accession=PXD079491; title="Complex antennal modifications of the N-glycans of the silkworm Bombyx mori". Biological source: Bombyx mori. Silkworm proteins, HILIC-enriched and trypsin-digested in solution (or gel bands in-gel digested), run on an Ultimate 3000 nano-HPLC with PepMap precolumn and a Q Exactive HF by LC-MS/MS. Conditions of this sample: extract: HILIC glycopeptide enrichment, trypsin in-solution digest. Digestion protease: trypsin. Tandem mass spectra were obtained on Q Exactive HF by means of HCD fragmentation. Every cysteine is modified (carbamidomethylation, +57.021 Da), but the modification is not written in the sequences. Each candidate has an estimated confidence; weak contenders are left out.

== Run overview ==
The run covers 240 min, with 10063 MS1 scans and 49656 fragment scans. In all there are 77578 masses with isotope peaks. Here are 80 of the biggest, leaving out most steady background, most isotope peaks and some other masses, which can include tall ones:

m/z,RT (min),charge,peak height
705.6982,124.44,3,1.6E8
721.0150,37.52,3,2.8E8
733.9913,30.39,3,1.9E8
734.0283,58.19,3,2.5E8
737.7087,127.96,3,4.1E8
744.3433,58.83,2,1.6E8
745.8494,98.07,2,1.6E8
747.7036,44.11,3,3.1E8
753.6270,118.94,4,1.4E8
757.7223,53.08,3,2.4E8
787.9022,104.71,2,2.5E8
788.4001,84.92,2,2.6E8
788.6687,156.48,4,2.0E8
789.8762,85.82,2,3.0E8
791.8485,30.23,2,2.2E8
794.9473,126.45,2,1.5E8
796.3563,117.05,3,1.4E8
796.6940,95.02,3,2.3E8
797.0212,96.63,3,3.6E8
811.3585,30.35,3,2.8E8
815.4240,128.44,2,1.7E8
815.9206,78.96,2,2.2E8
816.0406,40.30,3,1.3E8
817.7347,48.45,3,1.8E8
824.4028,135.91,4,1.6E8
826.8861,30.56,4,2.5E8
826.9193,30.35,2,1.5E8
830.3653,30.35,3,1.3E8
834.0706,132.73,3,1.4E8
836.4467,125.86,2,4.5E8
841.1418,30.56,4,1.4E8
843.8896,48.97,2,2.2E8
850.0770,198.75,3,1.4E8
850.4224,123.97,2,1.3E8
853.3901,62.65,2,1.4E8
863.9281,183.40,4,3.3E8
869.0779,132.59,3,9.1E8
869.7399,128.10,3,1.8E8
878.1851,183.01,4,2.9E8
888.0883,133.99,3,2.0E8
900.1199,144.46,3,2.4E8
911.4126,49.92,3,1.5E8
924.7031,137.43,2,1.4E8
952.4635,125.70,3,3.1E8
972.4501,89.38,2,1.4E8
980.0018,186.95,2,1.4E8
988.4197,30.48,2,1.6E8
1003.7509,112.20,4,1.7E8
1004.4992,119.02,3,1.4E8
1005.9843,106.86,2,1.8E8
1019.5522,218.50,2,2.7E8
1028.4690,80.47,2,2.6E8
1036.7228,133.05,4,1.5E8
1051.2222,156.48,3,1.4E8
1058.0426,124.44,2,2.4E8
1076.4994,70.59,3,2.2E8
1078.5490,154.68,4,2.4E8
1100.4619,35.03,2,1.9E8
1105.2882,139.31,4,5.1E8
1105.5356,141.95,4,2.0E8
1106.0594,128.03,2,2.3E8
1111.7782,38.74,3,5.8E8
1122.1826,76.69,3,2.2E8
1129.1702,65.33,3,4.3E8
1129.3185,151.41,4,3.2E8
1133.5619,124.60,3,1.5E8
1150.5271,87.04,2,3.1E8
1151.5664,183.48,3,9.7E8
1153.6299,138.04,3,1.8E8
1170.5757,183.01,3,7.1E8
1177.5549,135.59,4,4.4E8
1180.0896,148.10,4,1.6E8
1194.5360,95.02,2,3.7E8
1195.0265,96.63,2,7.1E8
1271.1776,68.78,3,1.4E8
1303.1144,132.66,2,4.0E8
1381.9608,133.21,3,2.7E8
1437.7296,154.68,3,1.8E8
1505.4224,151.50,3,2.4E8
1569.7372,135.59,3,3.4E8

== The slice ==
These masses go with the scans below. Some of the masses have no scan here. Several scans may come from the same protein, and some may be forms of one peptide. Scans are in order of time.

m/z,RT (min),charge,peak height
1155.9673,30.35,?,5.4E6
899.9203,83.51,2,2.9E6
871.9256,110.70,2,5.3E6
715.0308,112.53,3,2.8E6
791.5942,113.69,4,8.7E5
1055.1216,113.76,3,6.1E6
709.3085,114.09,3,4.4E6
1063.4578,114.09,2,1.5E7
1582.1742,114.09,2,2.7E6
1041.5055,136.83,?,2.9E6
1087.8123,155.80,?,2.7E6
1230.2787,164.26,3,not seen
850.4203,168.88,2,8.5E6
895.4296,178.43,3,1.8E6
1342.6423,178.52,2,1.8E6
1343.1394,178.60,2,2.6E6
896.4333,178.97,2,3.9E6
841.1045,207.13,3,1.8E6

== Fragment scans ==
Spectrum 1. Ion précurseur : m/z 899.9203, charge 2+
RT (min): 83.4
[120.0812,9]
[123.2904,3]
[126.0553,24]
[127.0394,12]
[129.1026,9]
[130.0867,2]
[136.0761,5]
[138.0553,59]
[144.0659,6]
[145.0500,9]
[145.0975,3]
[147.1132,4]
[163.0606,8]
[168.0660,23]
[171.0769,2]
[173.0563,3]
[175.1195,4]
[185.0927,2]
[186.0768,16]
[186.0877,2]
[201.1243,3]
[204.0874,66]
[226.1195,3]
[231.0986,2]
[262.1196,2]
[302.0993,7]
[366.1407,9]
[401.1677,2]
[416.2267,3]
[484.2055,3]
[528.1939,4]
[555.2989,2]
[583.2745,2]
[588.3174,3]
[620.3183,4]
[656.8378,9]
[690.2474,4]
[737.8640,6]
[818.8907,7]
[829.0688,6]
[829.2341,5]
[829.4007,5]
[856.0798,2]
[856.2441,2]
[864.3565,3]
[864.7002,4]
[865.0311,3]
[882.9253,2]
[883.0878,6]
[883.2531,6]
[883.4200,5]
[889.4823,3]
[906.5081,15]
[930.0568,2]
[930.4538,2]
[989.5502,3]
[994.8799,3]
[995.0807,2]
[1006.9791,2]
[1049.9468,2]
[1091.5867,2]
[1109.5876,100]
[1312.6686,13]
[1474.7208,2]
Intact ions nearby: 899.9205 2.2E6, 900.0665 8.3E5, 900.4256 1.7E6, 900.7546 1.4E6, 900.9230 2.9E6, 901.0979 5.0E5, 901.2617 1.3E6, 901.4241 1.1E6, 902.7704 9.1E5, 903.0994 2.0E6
Proposed sequence: FNIN[Glycan:HexNAc2Hex3]VTAK - fairly high
Protein: TEP1-F (A0A8R2AHK5)
Peak assignments: [(1109.5876, "Y1"), (204.0874, "HexNAc oxonium"), (138.0553, "HexNAc fragment oxonium"), (168.0660, "HexNAc-2H2O oxonium"), (186.0768, "HexNAc-H2O oxonium"), (906.5081, "Y0"), (1312.6686, "Y2"), (656.8378, "Y2++"), (366.1407, "HexHexNAc oxonium"), (120.0812, "immonium F"), (129.1026, "y1-H2O"), (818.8907, "Y4++"), (737.8640, "Y3++"), (144.0659, "HexNAc fragment oxonium"), (528.1939, "Hex2HexNAc oxonium"), (147.1132, "y1"), (588.3174, "b5"), (201.1243, "y2-NH3"), (555.2989, "Y1++"), (130.0867, "y1-NH3"), (262.1196, "b2"), (1474.7208, "Y3")]

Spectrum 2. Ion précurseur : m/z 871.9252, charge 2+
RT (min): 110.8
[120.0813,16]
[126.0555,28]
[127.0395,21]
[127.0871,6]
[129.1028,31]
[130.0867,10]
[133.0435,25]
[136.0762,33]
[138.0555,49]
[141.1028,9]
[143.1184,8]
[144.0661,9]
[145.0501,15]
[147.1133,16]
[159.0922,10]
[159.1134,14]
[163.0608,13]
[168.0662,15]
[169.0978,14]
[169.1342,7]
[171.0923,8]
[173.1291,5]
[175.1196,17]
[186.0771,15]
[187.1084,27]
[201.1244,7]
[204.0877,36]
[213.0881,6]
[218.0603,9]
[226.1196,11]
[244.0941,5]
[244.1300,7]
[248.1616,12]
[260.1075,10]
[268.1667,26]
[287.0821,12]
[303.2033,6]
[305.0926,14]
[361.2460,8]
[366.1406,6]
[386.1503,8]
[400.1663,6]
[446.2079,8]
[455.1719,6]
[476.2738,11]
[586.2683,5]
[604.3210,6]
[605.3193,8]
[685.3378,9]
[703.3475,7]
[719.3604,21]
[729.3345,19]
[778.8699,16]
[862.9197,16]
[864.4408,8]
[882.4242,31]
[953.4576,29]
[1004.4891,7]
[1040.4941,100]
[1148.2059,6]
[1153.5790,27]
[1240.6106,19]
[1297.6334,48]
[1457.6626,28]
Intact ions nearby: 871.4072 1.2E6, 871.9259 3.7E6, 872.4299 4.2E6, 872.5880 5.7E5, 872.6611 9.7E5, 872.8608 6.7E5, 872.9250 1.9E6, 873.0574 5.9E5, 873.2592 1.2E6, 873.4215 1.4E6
Proposed sequence: VSVCGSISAYNEDLTK - high
Protein: Prostaglandin reductase 1 (778466, Q1HPR4)
Peak assignments: [(1040.4941, "y9"), (1297.6334, "y12"), (136.0762, "immonium Y"), (129.1028, "y1-H2O"), (882.4242, "y7"), (953.4576, "y8"), (1457.6626, "y13"), (187.1084, "b2"), (1153.5790, "y10"), (268.1667, "b3-H2O"), (133.0435, "immonium C(cam)"), (719.3604, "y6"), (1240.6106, "y11"), (729.3345, "y13++"), (147.1133, "y1"), (778.8699, "y14++"), (862.9197, "precursor-H2O++"), (305.0926, "internal-CGS"), (159.1134, "a2"), (169.0978, "b2-H2O"), (287.0821, "internal-CGS-H2O"), (248.1616, "y2"), (476.2738, "y4"), (130.0867, "y1-NH3"), (260.1075, "internal-VC"), (685.3378, "b7-H2O"), (218.0603, "internal-CG"), (605.3193, "y5"), (361.2460, "y3"), (446.2079, "b4"), (703.3475, "b7"), (201.1244, "internal-SI"), (173.1291, "internal-SI-CO"), (244.0941, "internal-NE")]

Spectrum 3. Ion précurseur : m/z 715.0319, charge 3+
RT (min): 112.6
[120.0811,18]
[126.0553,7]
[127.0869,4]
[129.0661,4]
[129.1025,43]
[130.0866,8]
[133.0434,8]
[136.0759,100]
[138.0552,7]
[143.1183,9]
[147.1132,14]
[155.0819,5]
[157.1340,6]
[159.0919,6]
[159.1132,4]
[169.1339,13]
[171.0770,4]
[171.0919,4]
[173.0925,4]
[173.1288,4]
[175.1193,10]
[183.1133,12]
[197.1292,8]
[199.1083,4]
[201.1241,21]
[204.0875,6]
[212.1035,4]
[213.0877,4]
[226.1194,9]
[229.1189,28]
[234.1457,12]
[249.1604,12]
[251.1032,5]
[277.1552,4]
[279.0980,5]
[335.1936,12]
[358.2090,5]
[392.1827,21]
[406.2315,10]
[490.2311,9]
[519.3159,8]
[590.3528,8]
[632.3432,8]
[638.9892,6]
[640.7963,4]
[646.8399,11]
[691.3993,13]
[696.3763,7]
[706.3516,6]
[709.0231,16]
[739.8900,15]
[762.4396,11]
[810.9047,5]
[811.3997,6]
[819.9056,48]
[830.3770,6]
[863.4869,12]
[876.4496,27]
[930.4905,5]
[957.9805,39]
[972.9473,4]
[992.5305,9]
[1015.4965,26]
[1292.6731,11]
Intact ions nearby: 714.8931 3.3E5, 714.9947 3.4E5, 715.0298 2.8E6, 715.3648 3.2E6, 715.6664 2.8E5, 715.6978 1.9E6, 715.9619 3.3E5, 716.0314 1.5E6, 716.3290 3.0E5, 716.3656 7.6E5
Proposed sequence: LDYLCSVGDKETATALATSK - high
Protein: 26S proteasome non-ATPase regulatory subunit 6 (101735567, A0A8R1WN58)
Peak assignments: [(136.0759, "immonium Y"), (819.9056, "y16++"), (129.1025, "y1-H2O"), (957.9805, "y18++"), (229.1189, "b2"), (876.4496, "y17++"), (1015.4965, "y19++"), (392.1827, "b3"), (201.1241, "a2"), (709.0231, "precursor-H2O+++"), (739.8900, "y15++"), (147.1132, "y1"), (691.3993, "y7"), (863.4869, "y9"), (249.1604, "internal-YL-CO"), (335.1936, "y3"), (234.1457, "y2"), (762.4396, "y8"), (646.8399, "y13++"), (1292.6731, "y13"), (406.2315, "y4"), (992.5305, "y10"), (519.3159, "y5"), (130.0866, "y1-NH3"), (590.3528, "y6"), (133.0434, "immonium C(cam)"), (696.3763, "y14++"), (638.9892, "y18+++"), (811.3997, "y16-NH3++"), (810.9047, "y16-H2O++"), (155.0819, "internal-TA-H2O"), (251.1032, "internal-DY-CO"), (279.0980, "internal-DY"), (173.0925, "internal-TA"), (277.1552, "internal-YL"), (640.7963, "b11++")]

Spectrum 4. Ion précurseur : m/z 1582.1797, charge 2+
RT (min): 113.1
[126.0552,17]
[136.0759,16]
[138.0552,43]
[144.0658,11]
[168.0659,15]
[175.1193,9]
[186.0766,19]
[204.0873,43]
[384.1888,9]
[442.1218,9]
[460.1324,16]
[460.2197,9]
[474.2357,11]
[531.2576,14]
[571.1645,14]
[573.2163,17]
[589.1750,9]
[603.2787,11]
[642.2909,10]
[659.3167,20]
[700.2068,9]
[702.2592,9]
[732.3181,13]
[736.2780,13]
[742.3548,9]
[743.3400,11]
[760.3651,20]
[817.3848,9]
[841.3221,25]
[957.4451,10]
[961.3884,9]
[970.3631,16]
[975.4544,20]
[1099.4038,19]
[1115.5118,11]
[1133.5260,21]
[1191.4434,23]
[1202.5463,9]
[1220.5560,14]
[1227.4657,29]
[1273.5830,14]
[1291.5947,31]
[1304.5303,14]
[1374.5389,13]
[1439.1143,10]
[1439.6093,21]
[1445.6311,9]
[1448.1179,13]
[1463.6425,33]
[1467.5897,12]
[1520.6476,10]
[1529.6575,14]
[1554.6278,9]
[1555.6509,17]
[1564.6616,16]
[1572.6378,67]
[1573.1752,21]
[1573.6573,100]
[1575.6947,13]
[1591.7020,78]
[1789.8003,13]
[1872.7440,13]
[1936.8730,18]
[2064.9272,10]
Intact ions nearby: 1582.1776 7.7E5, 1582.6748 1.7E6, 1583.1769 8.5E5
Proposed sequence: FPTNAGATGGTGTSAGDQPTFQEEGGDDDLYS - high
Protein: vesicle-fusing ATPase (ter94, Q2V0H5)
Peak assignments: [(1573.6573, "precursor-NH3++"), (1591.7020, "b18"), (1572.6378, "y14"), (1463.6425, "b17"), (1291.5947, "b15"), (1227.4657, "y11"), (841.3221, "y8"), (1133.5260, "b13"), (1573.1752, "precursor-H2O++"), (659.3167, "b7"), (760.3651, "b8"), (975.4544, "b11"), (1099.4038, "y10"), (1936.8730, "b21"), (970.3631, "y9"), (136.0759, "immonium Y"), (531.2576, "b5"), (1220.5560, "b14"), (1273.5830, "b15-H2O"), (732.3181, "internal-PTFQEE"), (1872.7440, "y17"), (1374.5389, "y12"), (1789.8003, "b20"), (1115.5118, "b13-H2O"), (743.3400, "b8-NH3"), (474.2357, "internal-QPTF"), (603.2787, "internal-PTFQE"), (2064.9272, "b22"), (642.2909, "b7-NH3"), (957.4451, "b11-H2O"), (1554.6278, "y14-H2O"), (817.3848, "b9"), (1202.5463, "b14-H2O"), (384.1888, "internal-PTNA"), (742.3548, "b8-H2O"), (1445.6311, "b17-H2O"), (460.2197, "b4")]

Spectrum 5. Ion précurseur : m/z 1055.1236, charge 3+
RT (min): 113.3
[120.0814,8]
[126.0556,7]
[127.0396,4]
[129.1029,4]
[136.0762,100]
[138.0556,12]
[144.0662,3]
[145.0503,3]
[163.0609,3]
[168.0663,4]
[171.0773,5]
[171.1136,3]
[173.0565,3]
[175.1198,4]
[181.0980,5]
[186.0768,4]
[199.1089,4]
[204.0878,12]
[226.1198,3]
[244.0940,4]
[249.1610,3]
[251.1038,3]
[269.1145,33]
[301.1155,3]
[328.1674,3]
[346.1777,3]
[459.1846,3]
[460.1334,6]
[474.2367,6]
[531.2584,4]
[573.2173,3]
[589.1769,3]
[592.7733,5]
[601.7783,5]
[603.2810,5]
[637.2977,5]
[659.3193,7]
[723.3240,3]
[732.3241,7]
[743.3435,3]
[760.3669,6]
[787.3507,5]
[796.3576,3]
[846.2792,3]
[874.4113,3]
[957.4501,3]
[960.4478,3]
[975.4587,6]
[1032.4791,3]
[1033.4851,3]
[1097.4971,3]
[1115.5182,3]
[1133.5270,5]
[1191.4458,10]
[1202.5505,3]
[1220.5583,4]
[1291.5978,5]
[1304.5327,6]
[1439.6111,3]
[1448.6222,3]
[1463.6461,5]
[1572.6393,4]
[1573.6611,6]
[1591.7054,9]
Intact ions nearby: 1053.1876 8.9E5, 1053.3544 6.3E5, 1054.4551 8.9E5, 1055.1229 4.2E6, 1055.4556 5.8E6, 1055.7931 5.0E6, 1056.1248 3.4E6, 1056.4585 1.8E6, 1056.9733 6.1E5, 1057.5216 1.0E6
Same neutral mass as scan 4, in a different charge state and at about the same time. The peaks in common include that scan's b8, b11, b13, b14, b15, b17, b18 and y14.
Proposed sequence: FPTNAGATGGTGTSAGDQPTFQEEGGDDDLYS - fairly high
Protein: vesicle-fusing ATPase (ter94, Q2V0H5)
Peak assignments: [(136.0762, "immonium Y"), (269.1145, "y2"), (1591.7054, "b18"), (120.0814, "immonium F"), (732.3241, "internal-PTFQEE"), (659.3193, "b7"), (975.4587, "b11"), (474.2367, "internal-QPTF"), (760.3669, "b8"), (1133.5270, "b13"), (603.2810, "internal-PTFQE"), (1291.5978, "b15"), (1463.6461, "b17"), (181.0980, "internal-PT-H2O"), (531.2584, "b5"), (199.1089, "internal-PT"), (244.0940, "internal-DQ"), (1220.5583, "b14"), (1572.6393, "y14"), (1033.4851, "b12 13C"), (874.4113, "b10"), (1115.5182, "b13-H2O"), (301.1155, "internal-GDQ"), (171.1136, "internal-PT-CO"), (1032.4791, "b12"), (226.1198, "internal-QP"), (957.4501, "b11-H2O"), (1202.5505, "b14-H2O"), (251.1038, "y2-H2O"), (743.3435, "b8-NH3"), (173.0565, "internal-GD"), (346.1777, "b3"), (328.1674, "b3-H2O")]

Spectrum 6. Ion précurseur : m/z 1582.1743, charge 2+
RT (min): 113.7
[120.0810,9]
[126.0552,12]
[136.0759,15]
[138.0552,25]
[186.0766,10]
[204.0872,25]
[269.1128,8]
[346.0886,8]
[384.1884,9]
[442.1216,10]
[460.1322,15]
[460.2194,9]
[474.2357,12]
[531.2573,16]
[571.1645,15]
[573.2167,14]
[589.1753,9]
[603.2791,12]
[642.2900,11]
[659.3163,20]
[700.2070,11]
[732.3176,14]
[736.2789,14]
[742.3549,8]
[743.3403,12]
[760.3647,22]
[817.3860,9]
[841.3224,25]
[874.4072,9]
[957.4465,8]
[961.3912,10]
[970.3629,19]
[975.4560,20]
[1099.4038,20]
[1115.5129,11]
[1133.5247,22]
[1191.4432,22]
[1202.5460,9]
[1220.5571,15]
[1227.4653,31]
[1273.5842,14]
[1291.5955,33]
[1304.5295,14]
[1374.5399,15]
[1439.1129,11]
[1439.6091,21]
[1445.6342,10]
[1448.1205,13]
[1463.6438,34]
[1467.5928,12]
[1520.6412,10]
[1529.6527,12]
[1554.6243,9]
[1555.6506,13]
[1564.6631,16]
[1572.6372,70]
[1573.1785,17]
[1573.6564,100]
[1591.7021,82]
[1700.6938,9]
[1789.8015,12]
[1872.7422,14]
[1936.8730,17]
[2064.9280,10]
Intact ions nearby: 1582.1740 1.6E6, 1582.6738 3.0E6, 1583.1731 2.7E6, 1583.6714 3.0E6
The same precursor as scan 4. Shared peaks include that scan's b22, y8, y9, y10, y11, y12, y14 and y17.
Proposed sequence: FPTNAGATGGTGTSAGDQPTFQEEGGDDDLYS - high
Protein: vesicle-fusing ATPase (ter94, Q2V0H5)
Peak assignments: [(1573.6564, "precursor-NH3++"), (1591.7021, "b18"), (1572.6372, "y14"), (1463.6438, "b17"), (1291.5955, "b15"), (1227.4653, "y11"), (841.3224, "y8"), (1133.5247, "b13"), (760.3647, "b8"), (975.4560, "b11"), (1099.4038, "y10"), (659.3163, "b7"), (970.3629, "y9"), (1936.8730, "b21"), (531.2573, "b5"), (1220.5571, "b14"), (1374.5399, "y12"), (136.0759, "immonium Y"), (1872.7422, "y17"), (732.3176, "internal-PTFQEE"), (1273.5842, "b15-H2O"), (474.2357, "internal-QPTF"), (1789.8015, "b20"), (743.3403, "b8-NH3"), (603.2791, "internal-PTFQE"), (1115.5129, "b13-H2O"), (642.2900, "b7-NH3"), (2064.9280, "b22"), (1445.6342, "b17-H2O"), (874.4072, "b10"), (460.2194, "b4"), (1202.5460, "b14-H2O"), (817.3860, "b9"), (1554.6243, "y14-H2O"), (384.1884, "internal-PTNA"), (1700.6938, "y15"), (120.0810, "immonium F"), (957.4465, "b11-H2O"), (742.3549, "b8-H2O"), (346.0886, "internal-DDD"), (269.1128, "y2")]

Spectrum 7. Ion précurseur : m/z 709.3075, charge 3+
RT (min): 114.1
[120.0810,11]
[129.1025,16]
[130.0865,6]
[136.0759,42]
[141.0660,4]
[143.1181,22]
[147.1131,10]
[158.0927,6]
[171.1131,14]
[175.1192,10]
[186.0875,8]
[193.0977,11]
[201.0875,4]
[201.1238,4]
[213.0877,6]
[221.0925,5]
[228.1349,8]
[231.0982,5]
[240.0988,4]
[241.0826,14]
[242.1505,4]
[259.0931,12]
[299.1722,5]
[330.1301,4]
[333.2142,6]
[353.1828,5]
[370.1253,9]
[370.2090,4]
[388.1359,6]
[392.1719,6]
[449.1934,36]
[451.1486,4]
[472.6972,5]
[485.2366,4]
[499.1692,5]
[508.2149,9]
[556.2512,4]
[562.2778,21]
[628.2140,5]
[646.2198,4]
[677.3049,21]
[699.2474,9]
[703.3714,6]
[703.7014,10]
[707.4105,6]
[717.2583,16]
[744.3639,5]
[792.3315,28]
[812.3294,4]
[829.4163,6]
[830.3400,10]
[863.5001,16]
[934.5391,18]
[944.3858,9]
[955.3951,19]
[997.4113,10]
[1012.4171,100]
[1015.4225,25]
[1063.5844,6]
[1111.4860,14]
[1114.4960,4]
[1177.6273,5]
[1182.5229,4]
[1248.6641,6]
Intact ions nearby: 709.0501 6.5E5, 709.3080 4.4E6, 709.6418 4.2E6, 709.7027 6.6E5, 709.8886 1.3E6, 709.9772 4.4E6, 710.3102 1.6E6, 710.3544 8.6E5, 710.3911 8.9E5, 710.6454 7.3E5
Proposed sequence: EEEEEALNAVGYDDIGGCR - high
Protein: vesicle-fusing ATPase (ter94, Q2V0H5)
Peak assignments: [(1012.4171, "y9"), (136.0759, "immonium Y"), (449.1934, "y4"), (792.3315, "y7"), (1015.4225, "b9"), (143.1181, "internal-AV-CO"), (562.2778, "y5"), (677.3049, "y6"), (955.3951, "y8"), (717.2583, "b6"), (1111.4860, "y10"), (241.0826, "b2-H2O"), (171.1131, "internal-AV"), (259.0931, "b2"), (193.0977, "internal-GY-CO"), (830.3400, "b7"), (997.4113, "b9-H2O"), (175.1192, "y1"), (699.2474, "b6-H2O"), (944.3858, "b8"), (370.1253, "b3-H2O"), (186.0875, "internal-NA"), (228.1349, "internal-LN"), (388.1359, "b3"), (158.0927, "y1-NH3"), (392.1719, "y3"), (628.2140, "b5-H2O"), (499.1692, "b4-H2O"), (299.1722, "internal-ALN"), (221.0925, "internal-GY"), (231.0982, "a2"), (556.2512, "y10++"), (451.1486, "internal-GYDD"), (330.1301, "internal-EEA"), (1182.5229, "y11"), (370.2090, "internal-ALNA"), (812.3294, "b7-H2O"), (646.2198, "b5"), (1114.4960, "b10"), (201.0875, "internal-EA")]

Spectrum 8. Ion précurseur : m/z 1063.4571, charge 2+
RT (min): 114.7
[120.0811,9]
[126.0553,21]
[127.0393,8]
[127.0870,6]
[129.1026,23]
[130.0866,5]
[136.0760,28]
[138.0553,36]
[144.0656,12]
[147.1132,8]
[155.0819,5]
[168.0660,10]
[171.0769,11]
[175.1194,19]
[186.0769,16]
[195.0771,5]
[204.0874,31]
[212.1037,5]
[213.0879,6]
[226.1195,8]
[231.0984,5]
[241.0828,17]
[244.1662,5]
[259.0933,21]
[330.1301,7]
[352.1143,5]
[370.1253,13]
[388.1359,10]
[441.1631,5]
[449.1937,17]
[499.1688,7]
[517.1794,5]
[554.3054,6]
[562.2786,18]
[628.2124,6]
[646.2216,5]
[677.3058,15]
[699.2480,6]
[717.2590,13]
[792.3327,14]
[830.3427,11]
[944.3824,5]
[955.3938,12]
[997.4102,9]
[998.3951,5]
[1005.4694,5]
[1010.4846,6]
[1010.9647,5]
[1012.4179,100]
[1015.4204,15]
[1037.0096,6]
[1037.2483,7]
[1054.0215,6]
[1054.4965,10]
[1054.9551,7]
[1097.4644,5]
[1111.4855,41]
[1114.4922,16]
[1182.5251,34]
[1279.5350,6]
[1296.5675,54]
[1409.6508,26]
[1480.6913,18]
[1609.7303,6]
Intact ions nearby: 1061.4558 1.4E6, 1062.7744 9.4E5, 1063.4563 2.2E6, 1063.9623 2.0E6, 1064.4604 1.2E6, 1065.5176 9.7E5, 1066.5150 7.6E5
The same neutral mass as scan 7, in a different charge state. Recurring here: that scan's y4, y5, y6, y7, y8, y9, y10 and y11.
Proposed sequence: EEEEEALNAVGYDDIGGCR - high
Protein: vesicle-fusing ATPase (ter94, Q2V0H5)
Peak assignments: [(1012.4179, "y9"), (1296.5675, "y12"), (1111.4855, "y10"), (1182.5251, "y11"), (136.0760, "immonium Y"), (1409.6508, "y13"), (259.0933, "b2"), (175.1194, "y1"), (1480.6913, "y14"), (562.2786, "y5"), (241.0828, "b2-H2O"), (449.1937, "y4"), (1114.4922, "b10"), (1015.4204, "b9"), (677.3058, "y6"), (792.3327, "y7"), (370.1253, "b3-H2O"), (717.2590, "b6"), (955.3938, "y8"), (830.3427, "b7"), (388.1359, "b3"), (997.4102, "b9-H2O"), (499.1688, "b4-H2O"), (330.1301, "internal-EEA"), (699.2480, "b6-H2O"), (1279.5350, "y12-NH3"), (1609.7303, "y15"), (628.2124, "b5-H2O"), (646.2216, "b5"), (944.3824, "b8"), (998.3951, "b9-NH3"), (517.1794, "b4"), (231.0984, "a2"), (1097.4644, "b10-NH3")]

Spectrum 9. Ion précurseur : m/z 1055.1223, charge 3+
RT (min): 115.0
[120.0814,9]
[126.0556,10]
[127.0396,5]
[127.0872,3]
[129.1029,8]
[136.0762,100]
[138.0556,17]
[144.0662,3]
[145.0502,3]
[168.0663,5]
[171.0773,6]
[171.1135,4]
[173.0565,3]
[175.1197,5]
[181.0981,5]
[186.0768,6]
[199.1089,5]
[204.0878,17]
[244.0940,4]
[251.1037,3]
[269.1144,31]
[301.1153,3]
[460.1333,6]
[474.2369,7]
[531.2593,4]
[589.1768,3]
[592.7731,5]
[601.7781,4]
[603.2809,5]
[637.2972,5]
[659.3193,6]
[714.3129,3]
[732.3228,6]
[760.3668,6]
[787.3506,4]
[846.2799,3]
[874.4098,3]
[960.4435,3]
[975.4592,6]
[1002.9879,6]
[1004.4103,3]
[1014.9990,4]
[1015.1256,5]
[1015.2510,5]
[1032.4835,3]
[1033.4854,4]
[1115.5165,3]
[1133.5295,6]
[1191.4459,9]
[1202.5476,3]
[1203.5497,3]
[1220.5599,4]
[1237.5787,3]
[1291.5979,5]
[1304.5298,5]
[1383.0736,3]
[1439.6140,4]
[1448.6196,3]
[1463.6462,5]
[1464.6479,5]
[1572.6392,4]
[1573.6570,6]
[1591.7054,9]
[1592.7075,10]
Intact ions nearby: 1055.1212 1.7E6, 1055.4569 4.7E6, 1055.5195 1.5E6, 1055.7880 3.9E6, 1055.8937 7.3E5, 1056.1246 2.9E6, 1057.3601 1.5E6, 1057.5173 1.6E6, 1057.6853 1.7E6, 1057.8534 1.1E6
The same neutral mass as scan 4, at another charge, but 2 min later. The peaks in common include that scan's b8, b11, b13, b14, b15, b17, b18 and y14.
Proposed sequence: FPTNAGATGGTGTSAGDQPTFQEEGGDDDLYS - fairly high
Protein: vesicle-fusing ATPase (ter94, Q2V0H5)
Peak assignments: [(136.0762, "immonium Y"), (269.1144, "y2"), (1592.7075, "b18 13C"), (1591.7054, "b18"), (120.0814, "immonium F"), (474.2369, "internal-QPTF"), (732.3228, "internal-PTFQEE"), (659.3193, "b7"), (975.4592, "b11"), (1133.5295, "b13"), (760.3668, "b8"), (1464.6479, "b17 13C"), (199.1089, "internal-PT"), (603.2809, "internal-PTFQE"), (1463.6462, "b17"), (1291.5979, "b15"), (181.0981, "internal-PT-H2O"), (244.0940, "internal-DQ"), (1572.6392, "y14"), (531.2593, "b5"), (1220.5599, "b14"), (1033.4854, "b12 13C"), (171.1135, "internal-PT-CO"), (1115.5165, "b13-H2O"), (874.4098, "b10"), (301.1153, "internal-GDQ"), (251.1037, "y2-H2O"), (1203.5497, "b14-H2O 13C"), (173.0565, "internal-GD"), (1032.4835, "b12"), (1202.5476, "b14-H2O")]

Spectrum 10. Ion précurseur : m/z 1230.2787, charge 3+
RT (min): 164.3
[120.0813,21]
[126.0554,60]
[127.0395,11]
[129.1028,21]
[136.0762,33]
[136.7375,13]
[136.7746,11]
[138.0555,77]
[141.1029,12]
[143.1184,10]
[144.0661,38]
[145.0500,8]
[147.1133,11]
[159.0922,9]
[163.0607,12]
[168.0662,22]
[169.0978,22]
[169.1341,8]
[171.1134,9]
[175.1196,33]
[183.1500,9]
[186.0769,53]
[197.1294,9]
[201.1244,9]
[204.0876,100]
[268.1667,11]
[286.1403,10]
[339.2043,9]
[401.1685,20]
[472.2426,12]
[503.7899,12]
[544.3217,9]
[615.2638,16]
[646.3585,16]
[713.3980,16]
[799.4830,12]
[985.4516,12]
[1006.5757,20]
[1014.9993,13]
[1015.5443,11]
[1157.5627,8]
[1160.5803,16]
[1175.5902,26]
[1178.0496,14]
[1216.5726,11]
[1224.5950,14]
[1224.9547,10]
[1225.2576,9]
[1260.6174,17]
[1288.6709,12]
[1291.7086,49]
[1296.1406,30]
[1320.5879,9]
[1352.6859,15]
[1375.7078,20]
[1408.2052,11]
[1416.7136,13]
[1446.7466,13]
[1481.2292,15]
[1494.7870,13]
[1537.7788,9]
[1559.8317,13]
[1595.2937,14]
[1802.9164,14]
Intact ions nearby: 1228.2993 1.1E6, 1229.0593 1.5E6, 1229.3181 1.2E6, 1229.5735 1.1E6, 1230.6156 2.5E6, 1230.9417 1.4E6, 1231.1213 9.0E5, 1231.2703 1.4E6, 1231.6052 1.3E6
Proposed sequence: LGDDVDLEQIAAESHGHVGADLASLCSEAALQQIR - high
Protein: vesicle-fusing ATPase (ter94, Q2V0H5)
Peak assignments: [(175.1196, "y1"), (1296.1406, "y25++"), (1175.5902, "y10"), (1375.7078, "y12"), (401.1685, "b4"), (1260.6174, "y24++"), (615.2638, "b6"), (1160.5803, "y22++"), (1352.6859, "y26++"), (1481.2292, "y28++"), (1224.5950, "precursor-NH3+++"), (1802.9164, "y17"), (1595.2937, "y30++"), (1446.7466, "y13"), (1416.7136, "y27++"), (1559.8317, "y14"), (985.4516, "b9"), (799.4830, "y7"), (1288.6709, "y11"), (1408.2052, "y27-NH3++"), (143.1184, "a2"), (286.1403, "b3"), (1537.7788, "y29++"), (544.3217, "y4"), (171.1134, "b2"), (1157.5627, "b23++")]

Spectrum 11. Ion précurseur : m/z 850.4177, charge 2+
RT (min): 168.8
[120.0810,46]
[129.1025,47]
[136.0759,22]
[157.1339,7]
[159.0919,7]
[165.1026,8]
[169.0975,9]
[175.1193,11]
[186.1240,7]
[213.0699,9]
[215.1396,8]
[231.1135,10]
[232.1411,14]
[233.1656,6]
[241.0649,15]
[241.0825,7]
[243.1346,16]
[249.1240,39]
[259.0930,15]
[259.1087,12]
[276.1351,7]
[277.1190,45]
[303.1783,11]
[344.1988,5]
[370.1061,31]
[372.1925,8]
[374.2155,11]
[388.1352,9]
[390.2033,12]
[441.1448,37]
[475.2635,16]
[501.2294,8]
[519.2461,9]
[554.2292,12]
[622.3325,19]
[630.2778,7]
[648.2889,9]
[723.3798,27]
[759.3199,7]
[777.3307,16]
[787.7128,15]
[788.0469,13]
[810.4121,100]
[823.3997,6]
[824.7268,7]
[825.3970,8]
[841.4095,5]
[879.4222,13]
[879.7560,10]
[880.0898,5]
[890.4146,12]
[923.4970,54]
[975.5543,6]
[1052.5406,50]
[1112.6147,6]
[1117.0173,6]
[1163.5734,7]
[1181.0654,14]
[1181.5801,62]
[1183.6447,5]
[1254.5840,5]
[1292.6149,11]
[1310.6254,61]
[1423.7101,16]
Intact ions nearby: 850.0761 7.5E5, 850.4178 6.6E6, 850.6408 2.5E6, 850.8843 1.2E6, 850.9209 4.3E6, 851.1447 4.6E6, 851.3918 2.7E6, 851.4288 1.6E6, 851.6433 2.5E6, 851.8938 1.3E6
Proposed sequence: EFIEEEISTFTAAGR - high
Protein: 26S proteasome non-ATPase regulatory subunit 6 (101735567, A0A8R1WN58)
Peak assignments: [(810.4121, "y8"), (1181.5801, "y11"), (1310.6254, "y12"), (923.4970, "y9"), (1052.5406, "y10"), (120.0810, "immonium F"), (277.1190, "b2"), (249.1240, "a2"), (723.3798, "y7"), (622.3325, "y6"), (777.3307, "b6"), (1423.7101, "y13"), (475.2635, "y5"), (243.1346, "internal-IE"), (259.0930, "internal-EE"), (232.1411, "y2"), (890.4146, "b7"), (259.1087, "b2-H2O"), (390.2033, "b3"), (374.2155, "y4"), (303.1783, "y3"), (175.1193, "y1"), (1292.6149, "y12-H2O"), (648.2889, "b5"), (388.1352, "internal-EEE"), (519.2461, "b4"), (372.1925, "b3-H2O"), (215.1396, "internal-IE-CO"), (241.0825, "internal-EE-H2O"), (759.3199, "b6-H2O"), (1163.5734, "y11-H2O"), (630.2778, "b5-H2O"), (841.4095, "precursor-H2O++")]

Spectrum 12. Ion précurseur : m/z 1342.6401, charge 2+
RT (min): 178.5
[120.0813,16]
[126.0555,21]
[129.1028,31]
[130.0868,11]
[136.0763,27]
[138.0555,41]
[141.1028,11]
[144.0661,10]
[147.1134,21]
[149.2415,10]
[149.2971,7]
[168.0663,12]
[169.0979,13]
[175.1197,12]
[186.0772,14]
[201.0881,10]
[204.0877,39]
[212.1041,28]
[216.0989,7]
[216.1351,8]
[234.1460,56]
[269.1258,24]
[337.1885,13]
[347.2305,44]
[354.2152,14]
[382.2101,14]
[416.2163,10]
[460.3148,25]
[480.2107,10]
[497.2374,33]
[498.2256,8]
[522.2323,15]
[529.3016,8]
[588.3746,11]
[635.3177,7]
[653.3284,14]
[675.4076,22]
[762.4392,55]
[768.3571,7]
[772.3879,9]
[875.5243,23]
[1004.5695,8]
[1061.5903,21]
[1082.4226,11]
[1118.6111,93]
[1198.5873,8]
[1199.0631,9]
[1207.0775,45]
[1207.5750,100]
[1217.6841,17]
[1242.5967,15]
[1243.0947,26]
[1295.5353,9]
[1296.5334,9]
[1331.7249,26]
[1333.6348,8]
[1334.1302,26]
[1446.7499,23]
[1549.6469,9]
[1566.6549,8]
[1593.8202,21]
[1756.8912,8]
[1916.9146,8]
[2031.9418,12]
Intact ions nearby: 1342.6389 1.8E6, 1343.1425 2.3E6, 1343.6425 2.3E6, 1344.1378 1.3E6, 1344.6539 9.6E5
Proposed sequence: EAAPNGIDCYFDNVGGEISSQIISK - high
Protein: Prostaglandin reductase 1 (778466, Q1HPR4)
Peak assignments: [(1207.5750, "y22++ 13C"), (1118.6111, "y11"), (234.1460, "y2"), (762.4392, "y7"), (1207.0775, "y22++"), (347.2305, "y3"), (497.2374, "internal-PNGID"), (129.1028, "y1-H2O"), (212.1041, "internal-PN"), (136.0763, "immonium Y"), (1334.1302, "precursor-NH3++"), (1331.7249, "y13"), (1243.0947, "y23++ 13C"), (460.3148, "y4"), (269.1258, "internal-PNG"), (1446.7499, "y14"), (875.5243, "y8"), (675.4076, "y6"), (1593.8202, "y15"), (1061.5903, "y10"), (147.1134, "y1"), (1217.6841, "y12"), (120.0813, "immonium F"), (1242.5967, "y23++"), (522.2323, "b6-H2O"), (382.2101, "internal-PNGI"), (653.3284, "b7"), (169.0979, "internal-AP"), (2031.9418, "y18"), (130.0868, "y1-NH3"), (588.3746, "y5"), (141.1028, "internal-AP-CO"), (416.2163, "internal-ISSQ"), (201.0881, "b2"), (1549.6469, "b14-NH3"), (1333.6348, "precursor-H2O++"), (216.1351, "y2-H2O"), (1916.9146, "y17"), (1756.8912, "y16"), (1004.5695, "y9"), (1566.6549, "b14"), (216.0989, "internal-SQ"), (635.3177, "b7-H2O"), (768.3571, "b8")]

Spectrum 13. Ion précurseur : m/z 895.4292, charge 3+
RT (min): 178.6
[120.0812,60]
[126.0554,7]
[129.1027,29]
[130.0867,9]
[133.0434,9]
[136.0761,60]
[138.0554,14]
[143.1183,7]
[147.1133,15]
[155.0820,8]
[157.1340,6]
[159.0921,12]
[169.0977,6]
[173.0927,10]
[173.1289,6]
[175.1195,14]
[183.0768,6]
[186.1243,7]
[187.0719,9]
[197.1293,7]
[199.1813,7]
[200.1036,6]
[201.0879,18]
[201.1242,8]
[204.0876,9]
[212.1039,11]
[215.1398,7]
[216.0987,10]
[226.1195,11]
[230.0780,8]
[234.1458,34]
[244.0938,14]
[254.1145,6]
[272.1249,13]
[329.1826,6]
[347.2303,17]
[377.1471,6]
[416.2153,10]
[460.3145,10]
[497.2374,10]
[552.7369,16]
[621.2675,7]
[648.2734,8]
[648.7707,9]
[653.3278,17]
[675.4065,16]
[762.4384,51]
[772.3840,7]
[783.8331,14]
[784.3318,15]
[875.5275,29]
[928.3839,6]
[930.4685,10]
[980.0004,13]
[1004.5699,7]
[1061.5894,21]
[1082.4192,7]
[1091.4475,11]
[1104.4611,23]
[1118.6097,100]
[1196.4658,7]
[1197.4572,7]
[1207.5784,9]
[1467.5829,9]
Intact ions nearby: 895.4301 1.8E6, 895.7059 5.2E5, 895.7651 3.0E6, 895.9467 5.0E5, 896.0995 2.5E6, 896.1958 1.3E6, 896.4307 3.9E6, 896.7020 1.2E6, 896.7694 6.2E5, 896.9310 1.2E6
The same neutral mass as scan 12, in a different charge state and at about the same time. Shared peaks include scan 12's y3, y4, y6, y7, y8, y9, y10 and y11.
Proposed sequence: EAAPNGIDCYFDNVGGEISSQIISK - high
Protein: Prostaglandin reductase 1 (778466, Q1HPR4)
Peak assignments: [(1118.6097, "y11"), (136.0761, "immonium Y"), (120.0812, "immonium F"), (762.4384, "y7"), (234.1458, "y2"), (875.5275, "y8"), (129.1027, "y1-H2O"), (1061.5894, "y10"), (201.0879, "b2"), (653.3278, "b7"), (347.2303, "y3"), (675.4065, "y6"), (147.1133, "y1"), (244.0938, "internal-GGE"), (272.1249, "b3"), (1091.4475, "b10"), (212.1039, "internal-PN"), (460.3145, "y4"), (216.0987, "internal-SQ"), (416.2153, "internal-ISSQ"), (497.2374, "internal-PNGID"), (173.0927, "a2"), (130.0867, "y1-NH3"), (1467.5829, "b13"), (133.0434, "immonium C(cam)"), (187.0719, "internal-GE"), (201.1242, "internal-IS"), (230.0780, "internal-DN"), (1004.5699, "y9"), (169.0977, "internal-AP"), (183.0768, "b2-H2O"), (377.1471, "internal-FDN"), (173.1289, "internal-IS-CO"), (928.3839, "b9"), (254.1145, "b3-H2O"), (329.1826, "internal-SQI")]

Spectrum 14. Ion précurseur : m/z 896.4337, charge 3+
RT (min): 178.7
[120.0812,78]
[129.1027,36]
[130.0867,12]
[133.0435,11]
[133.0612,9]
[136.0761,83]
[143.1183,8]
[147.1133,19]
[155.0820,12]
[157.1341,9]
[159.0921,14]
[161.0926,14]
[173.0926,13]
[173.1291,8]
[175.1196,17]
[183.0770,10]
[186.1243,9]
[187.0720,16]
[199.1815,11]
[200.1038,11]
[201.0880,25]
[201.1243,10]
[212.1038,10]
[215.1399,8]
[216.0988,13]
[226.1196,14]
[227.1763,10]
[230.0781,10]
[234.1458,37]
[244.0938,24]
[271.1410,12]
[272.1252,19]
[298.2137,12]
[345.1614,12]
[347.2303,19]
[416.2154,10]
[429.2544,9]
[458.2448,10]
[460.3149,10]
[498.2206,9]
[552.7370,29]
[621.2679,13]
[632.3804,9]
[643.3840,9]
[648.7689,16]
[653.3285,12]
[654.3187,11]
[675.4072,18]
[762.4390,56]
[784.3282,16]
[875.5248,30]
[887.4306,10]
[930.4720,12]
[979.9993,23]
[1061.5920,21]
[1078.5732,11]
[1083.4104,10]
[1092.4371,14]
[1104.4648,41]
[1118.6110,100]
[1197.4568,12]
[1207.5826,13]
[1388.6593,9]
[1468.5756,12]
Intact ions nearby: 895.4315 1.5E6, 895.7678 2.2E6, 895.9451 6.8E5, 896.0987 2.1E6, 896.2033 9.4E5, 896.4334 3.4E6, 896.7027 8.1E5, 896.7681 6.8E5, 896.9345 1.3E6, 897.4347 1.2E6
Proposed sequence: EAAPN[Deamidated]GIDCYFDNVGGEISSQIISK selected as M+2 - medium
Protein: Prostaglandin reductase 1 (778466, Q1HPR4), if the peptide is right
Peak assignments: [(1118.6110, "y11"), (136.0761, "immonium Y"), (120.0812, "immonium F"), (762.4390, "y7"), (234.1458, "y2"), (129.1027, "y1-H2O"), (875.5248, "y8"), (201.0880, "b2"), (244.0938, "internal-GGE"), (1061.5920, "y10"), (347.2303, "y3"), (147.1133, "y1"), (272.1252, "b3"), (675.4072, "y6"), (187.0720, "internal-GE"), (1092.4371, "b10"), (173.0926, "a2"), (216.0988, "internal-SQ"), (1468.5756, "b13"), (130.0867, "y1-NH3"), (271.1410, "internal-NVG"), (133.0435, "immonium C(cam)"), (654.3187, "b7"), (199.1815, "internal-II-CO"), (230.0781, "internal-DN"), (416.2154, "internal-ISSQ"), (460.3149, "y4"), (201.1243, "internal-IS"), (183.0770, "b2-H2O"), (227.1763, "internal-II"), (498.2206, "internal-PN[Deamidated]GID"), (173.1291, "internal-IS-CO")]

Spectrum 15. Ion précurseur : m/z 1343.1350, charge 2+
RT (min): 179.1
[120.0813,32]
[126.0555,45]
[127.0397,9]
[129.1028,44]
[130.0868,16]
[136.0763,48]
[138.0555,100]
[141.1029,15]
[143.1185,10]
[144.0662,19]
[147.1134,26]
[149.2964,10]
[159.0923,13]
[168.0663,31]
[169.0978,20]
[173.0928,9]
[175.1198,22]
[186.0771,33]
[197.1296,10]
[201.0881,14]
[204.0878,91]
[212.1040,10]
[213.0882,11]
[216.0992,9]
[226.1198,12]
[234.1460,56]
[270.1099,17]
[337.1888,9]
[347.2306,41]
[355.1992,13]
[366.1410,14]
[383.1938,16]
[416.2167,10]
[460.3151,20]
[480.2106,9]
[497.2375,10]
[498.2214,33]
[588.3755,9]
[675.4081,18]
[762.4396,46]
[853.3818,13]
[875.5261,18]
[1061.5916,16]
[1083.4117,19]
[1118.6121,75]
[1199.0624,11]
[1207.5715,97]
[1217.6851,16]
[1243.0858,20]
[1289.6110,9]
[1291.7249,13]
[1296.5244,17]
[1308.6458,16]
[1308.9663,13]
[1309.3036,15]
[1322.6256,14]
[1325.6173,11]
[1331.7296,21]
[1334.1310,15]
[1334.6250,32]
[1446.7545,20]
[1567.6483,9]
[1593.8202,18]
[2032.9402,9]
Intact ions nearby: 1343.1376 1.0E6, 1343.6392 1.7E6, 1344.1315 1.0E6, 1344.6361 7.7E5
Compared with scan 13, this peptide measures about 0.99 Da heavier. Recurring here: scan 13's y2, y3, y4, y6, y7, y8, y10 and y11.
Proposed sequence: EAAPN[Deamidated]GIDCYFDNVGGEISSQIISK - fairly high
Protein: Prostaglandin reductase 1 (778466, Q1HPR4)
Peak assignments: [(1207.5715, "y22++"), (1118.6121, "y11"), (234.1460, "y2"), (136.0763, "immonium Y"), (762.4396, "y7"), (129.1028, "y1-H2O"), (347.2306, "y3"), (498.2214, "internal-PN[Deamidated]GID"), (120.0813, "immonium F"), (1334.6250, "precursor-NH3++"), (147.1134, "y1"), (1331.7296, "y13"), (1446.7545, "y14"), (169.0978, "internal-AP"), (460.3151, "y4"), (1243.0858, "y23++"), (1593.8202, "y15"), (875.5261, "y8"), (675.4081, "y6"), (270.1099, "internal-PN[Deamidated]G"), (1061.5916, "y10"), (383.1938, "internal-PN[Deamidated]GI"), (130.0868, "y1-NH3"), (1217.6851, "y12"), (1334.1310, "precursor-H2O++"), (141.1029, "internal-AP-CO"), (201.0881, "b2"), (213.0882, "internal-PN[Deamidated]"), (1199.0624, "y22-NH3++"), (416.2167, "internal-ISSQ"), (588.3755, "y5"), (173.0928, "a2"), (1567.6483, "b14"), (216.0992, "internal-SQ")]

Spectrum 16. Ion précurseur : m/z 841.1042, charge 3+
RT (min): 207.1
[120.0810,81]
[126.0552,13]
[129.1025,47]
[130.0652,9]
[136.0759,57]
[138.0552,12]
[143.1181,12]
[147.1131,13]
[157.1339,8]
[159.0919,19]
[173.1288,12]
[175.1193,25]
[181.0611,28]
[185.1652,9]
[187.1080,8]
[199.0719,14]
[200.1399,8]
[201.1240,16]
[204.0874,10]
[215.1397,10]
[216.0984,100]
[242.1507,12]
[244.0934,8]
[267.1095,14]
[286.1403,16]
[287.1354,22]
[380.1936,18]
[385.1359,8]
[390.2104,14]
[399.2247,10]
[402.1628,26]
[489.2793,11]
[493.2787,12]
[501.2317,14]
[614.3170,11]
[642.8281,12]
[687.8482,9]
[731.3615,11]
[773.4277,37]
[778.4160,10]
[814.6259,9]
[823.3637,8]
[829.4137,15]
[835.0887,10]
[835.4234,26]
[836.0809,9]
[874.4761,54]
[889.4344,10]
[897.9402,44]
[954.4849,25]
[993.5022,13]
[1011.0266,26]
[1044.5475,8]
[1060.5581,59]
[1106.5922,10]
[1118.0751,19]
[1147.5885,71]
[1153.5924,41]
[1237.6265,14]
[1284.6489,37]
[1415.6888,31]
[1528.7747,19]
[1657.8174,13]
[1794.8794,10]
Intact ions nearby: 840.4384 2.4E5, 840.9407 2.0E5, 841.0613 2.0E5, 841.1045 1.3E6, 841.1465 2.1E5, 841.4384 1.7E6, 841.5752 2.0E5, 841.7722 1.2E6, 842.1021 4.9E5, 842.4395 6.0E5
Proposed sequence: SQADVLIHEIMHSWTGNLVTNR - high
Protein: Peptidase M1 leukotriene A4 hydrolase/aminopeptidase C-terminal domain-containing protein (732953, A0A8R2DLU4)
Peak assignments: [(216.0984, "b2"), (1147.5885, "y10"), (1060.5581, "y9"), (874.4761, "y8"), (897.9402, "y15++"), (1153.5924, "y20++"), (1284.6489, "y11"), (773.4277, "y7"), (1415.6888, "y12"), (835.4234, "precursor-NH3+++"), (402.1628, "b4"), (1011.0266, "y17++"), (175.1193, "y1"), (954.4849, "y16++"), (287.1354, "b3"), (1118.0751, "y19++"), (1528.7747, "y13"), (159.0919, "immonium W"), (380.1936, "internal-IHE"), (201.1240, "internal-VT"), (286.1403, "internal-ADV"), (829.4137, "y14++"), (199.0719, "b2-NH3"), (501.2317, "b5"), (267.1095, "internal-HE"), (390.2104, "y3"), (1237.6265, "b11"), (1657.8174, "y14"), (993.5022, "b9"), (642.8281, "y11++"), (493.2787, "internal-LIHE"), (173.1288, "internal-VT-CO"), (489.2793, "y4"), (731.3615, "b13++"), (614.3170, "b6"), (1794.8794, "y15"), (1106.5922, "b10"), (889.4344, "y15-NH3++"), (399.2247, "internal-ADVL"), (835.0887, "precursor-H2O+++"), (687.8482, "b12++"), (385.1359, "b4-NH3")]

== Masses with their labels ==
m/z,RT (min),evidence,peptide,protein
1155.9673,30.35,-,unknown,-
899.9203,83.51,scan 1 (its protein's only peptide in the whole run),FNIN[Glycan:HexNAc2Hex3]VTAK,TEP1-F (A0A8R2AHK5) (rests on one peptide)
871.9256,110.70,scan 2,VSVCGSISAYNEDLTK,Prostaglandin reductase 1 (Q1HPR4)
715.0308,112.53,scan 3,LDYLCSVGDKETATALATSK,26S proteasome non-ATPase regulatory subunit 6 (A0A8R1WN58)
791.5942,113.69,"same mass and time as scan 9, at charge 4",FPTNAGATGGTGTSAGDQPTFQEEGGDDDLYS,ter94
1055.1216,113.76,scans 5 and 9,FPTNAGATGGTGTSAGDQPTFQEEGGDDDLYS,ter94
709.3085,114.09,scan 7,EEEEEALNAVGYDDIGGCR,ter94
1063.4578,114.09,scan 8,EEEEEALNAVGYDDIGGCR,ter94
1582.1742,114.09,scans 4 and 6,FPTNAGATGGTGTSAGDQPTFQEEGGDDDLYS,ter94
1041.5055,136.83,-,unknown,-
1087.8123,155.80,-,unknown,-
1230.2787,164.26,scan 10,LGDDVDLEQIAAESHGHVGADLASLCSEAALQQIR,ter94
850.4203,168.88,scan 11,EFIEEEISTFTAAGR,26S proteasome non-ATPase regulatory subunit 6 (A0A8R1WN58)
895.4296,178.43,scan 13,EAAPNGIDCYFDNVGGEISSQIISK,Prostaglandin reductase 1 (Q1HPR4)
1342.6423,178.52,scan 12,EAAPNGIDCYFDNVGGEISSQIISK,Prostaglandin reductase 1 (Q1HPR4)
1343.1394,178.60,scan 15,EAAPN[Deamidated]GIDCYFDNVGGEISSQIISK,Prostaglandin reductase 1 (Q1HPR4)
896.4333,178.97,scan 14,EAAPN[Deamidated]GIDCYFDNVGGEISSQIISK selected as M+2 (uncertain),"Prostaglandin reductase 1 (Q1HPR4), if the peptide is right"
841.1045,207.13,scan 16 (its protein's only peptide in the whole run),SQADVLIHEIMHSWTGNLVTNR,Peptidase M1 leukotriene A4 hydrolase/aminopeptidase C-terminal domain-containing protein (A0A8R2DLU4) (rests on one peptide)

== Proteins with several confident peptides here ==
- Scans 2, 12, 13 and 15: 2 peptides of Prostaglandin reductase 1 (778466, Q1HPR4). These scans cover residues 211-235 and 242-257 of its 335 residues. Scan 14 may belong here too.
- Scans 3 and 11: 2 peptides of 26S proteasome non-ATPase regulatory subunit 6 (101735567, A0A8R1WN58). These scans cover residues 94-113 and 317-331 of its 382 residues.
- Scans 4, 5, 6, 7, 8, 9 and 10: 3 peptides of vesicle-fusing ATPase (ter94, Q2V0H5). These scans cover residues 190-208, 388-422 and 774-805 of its 805 residues.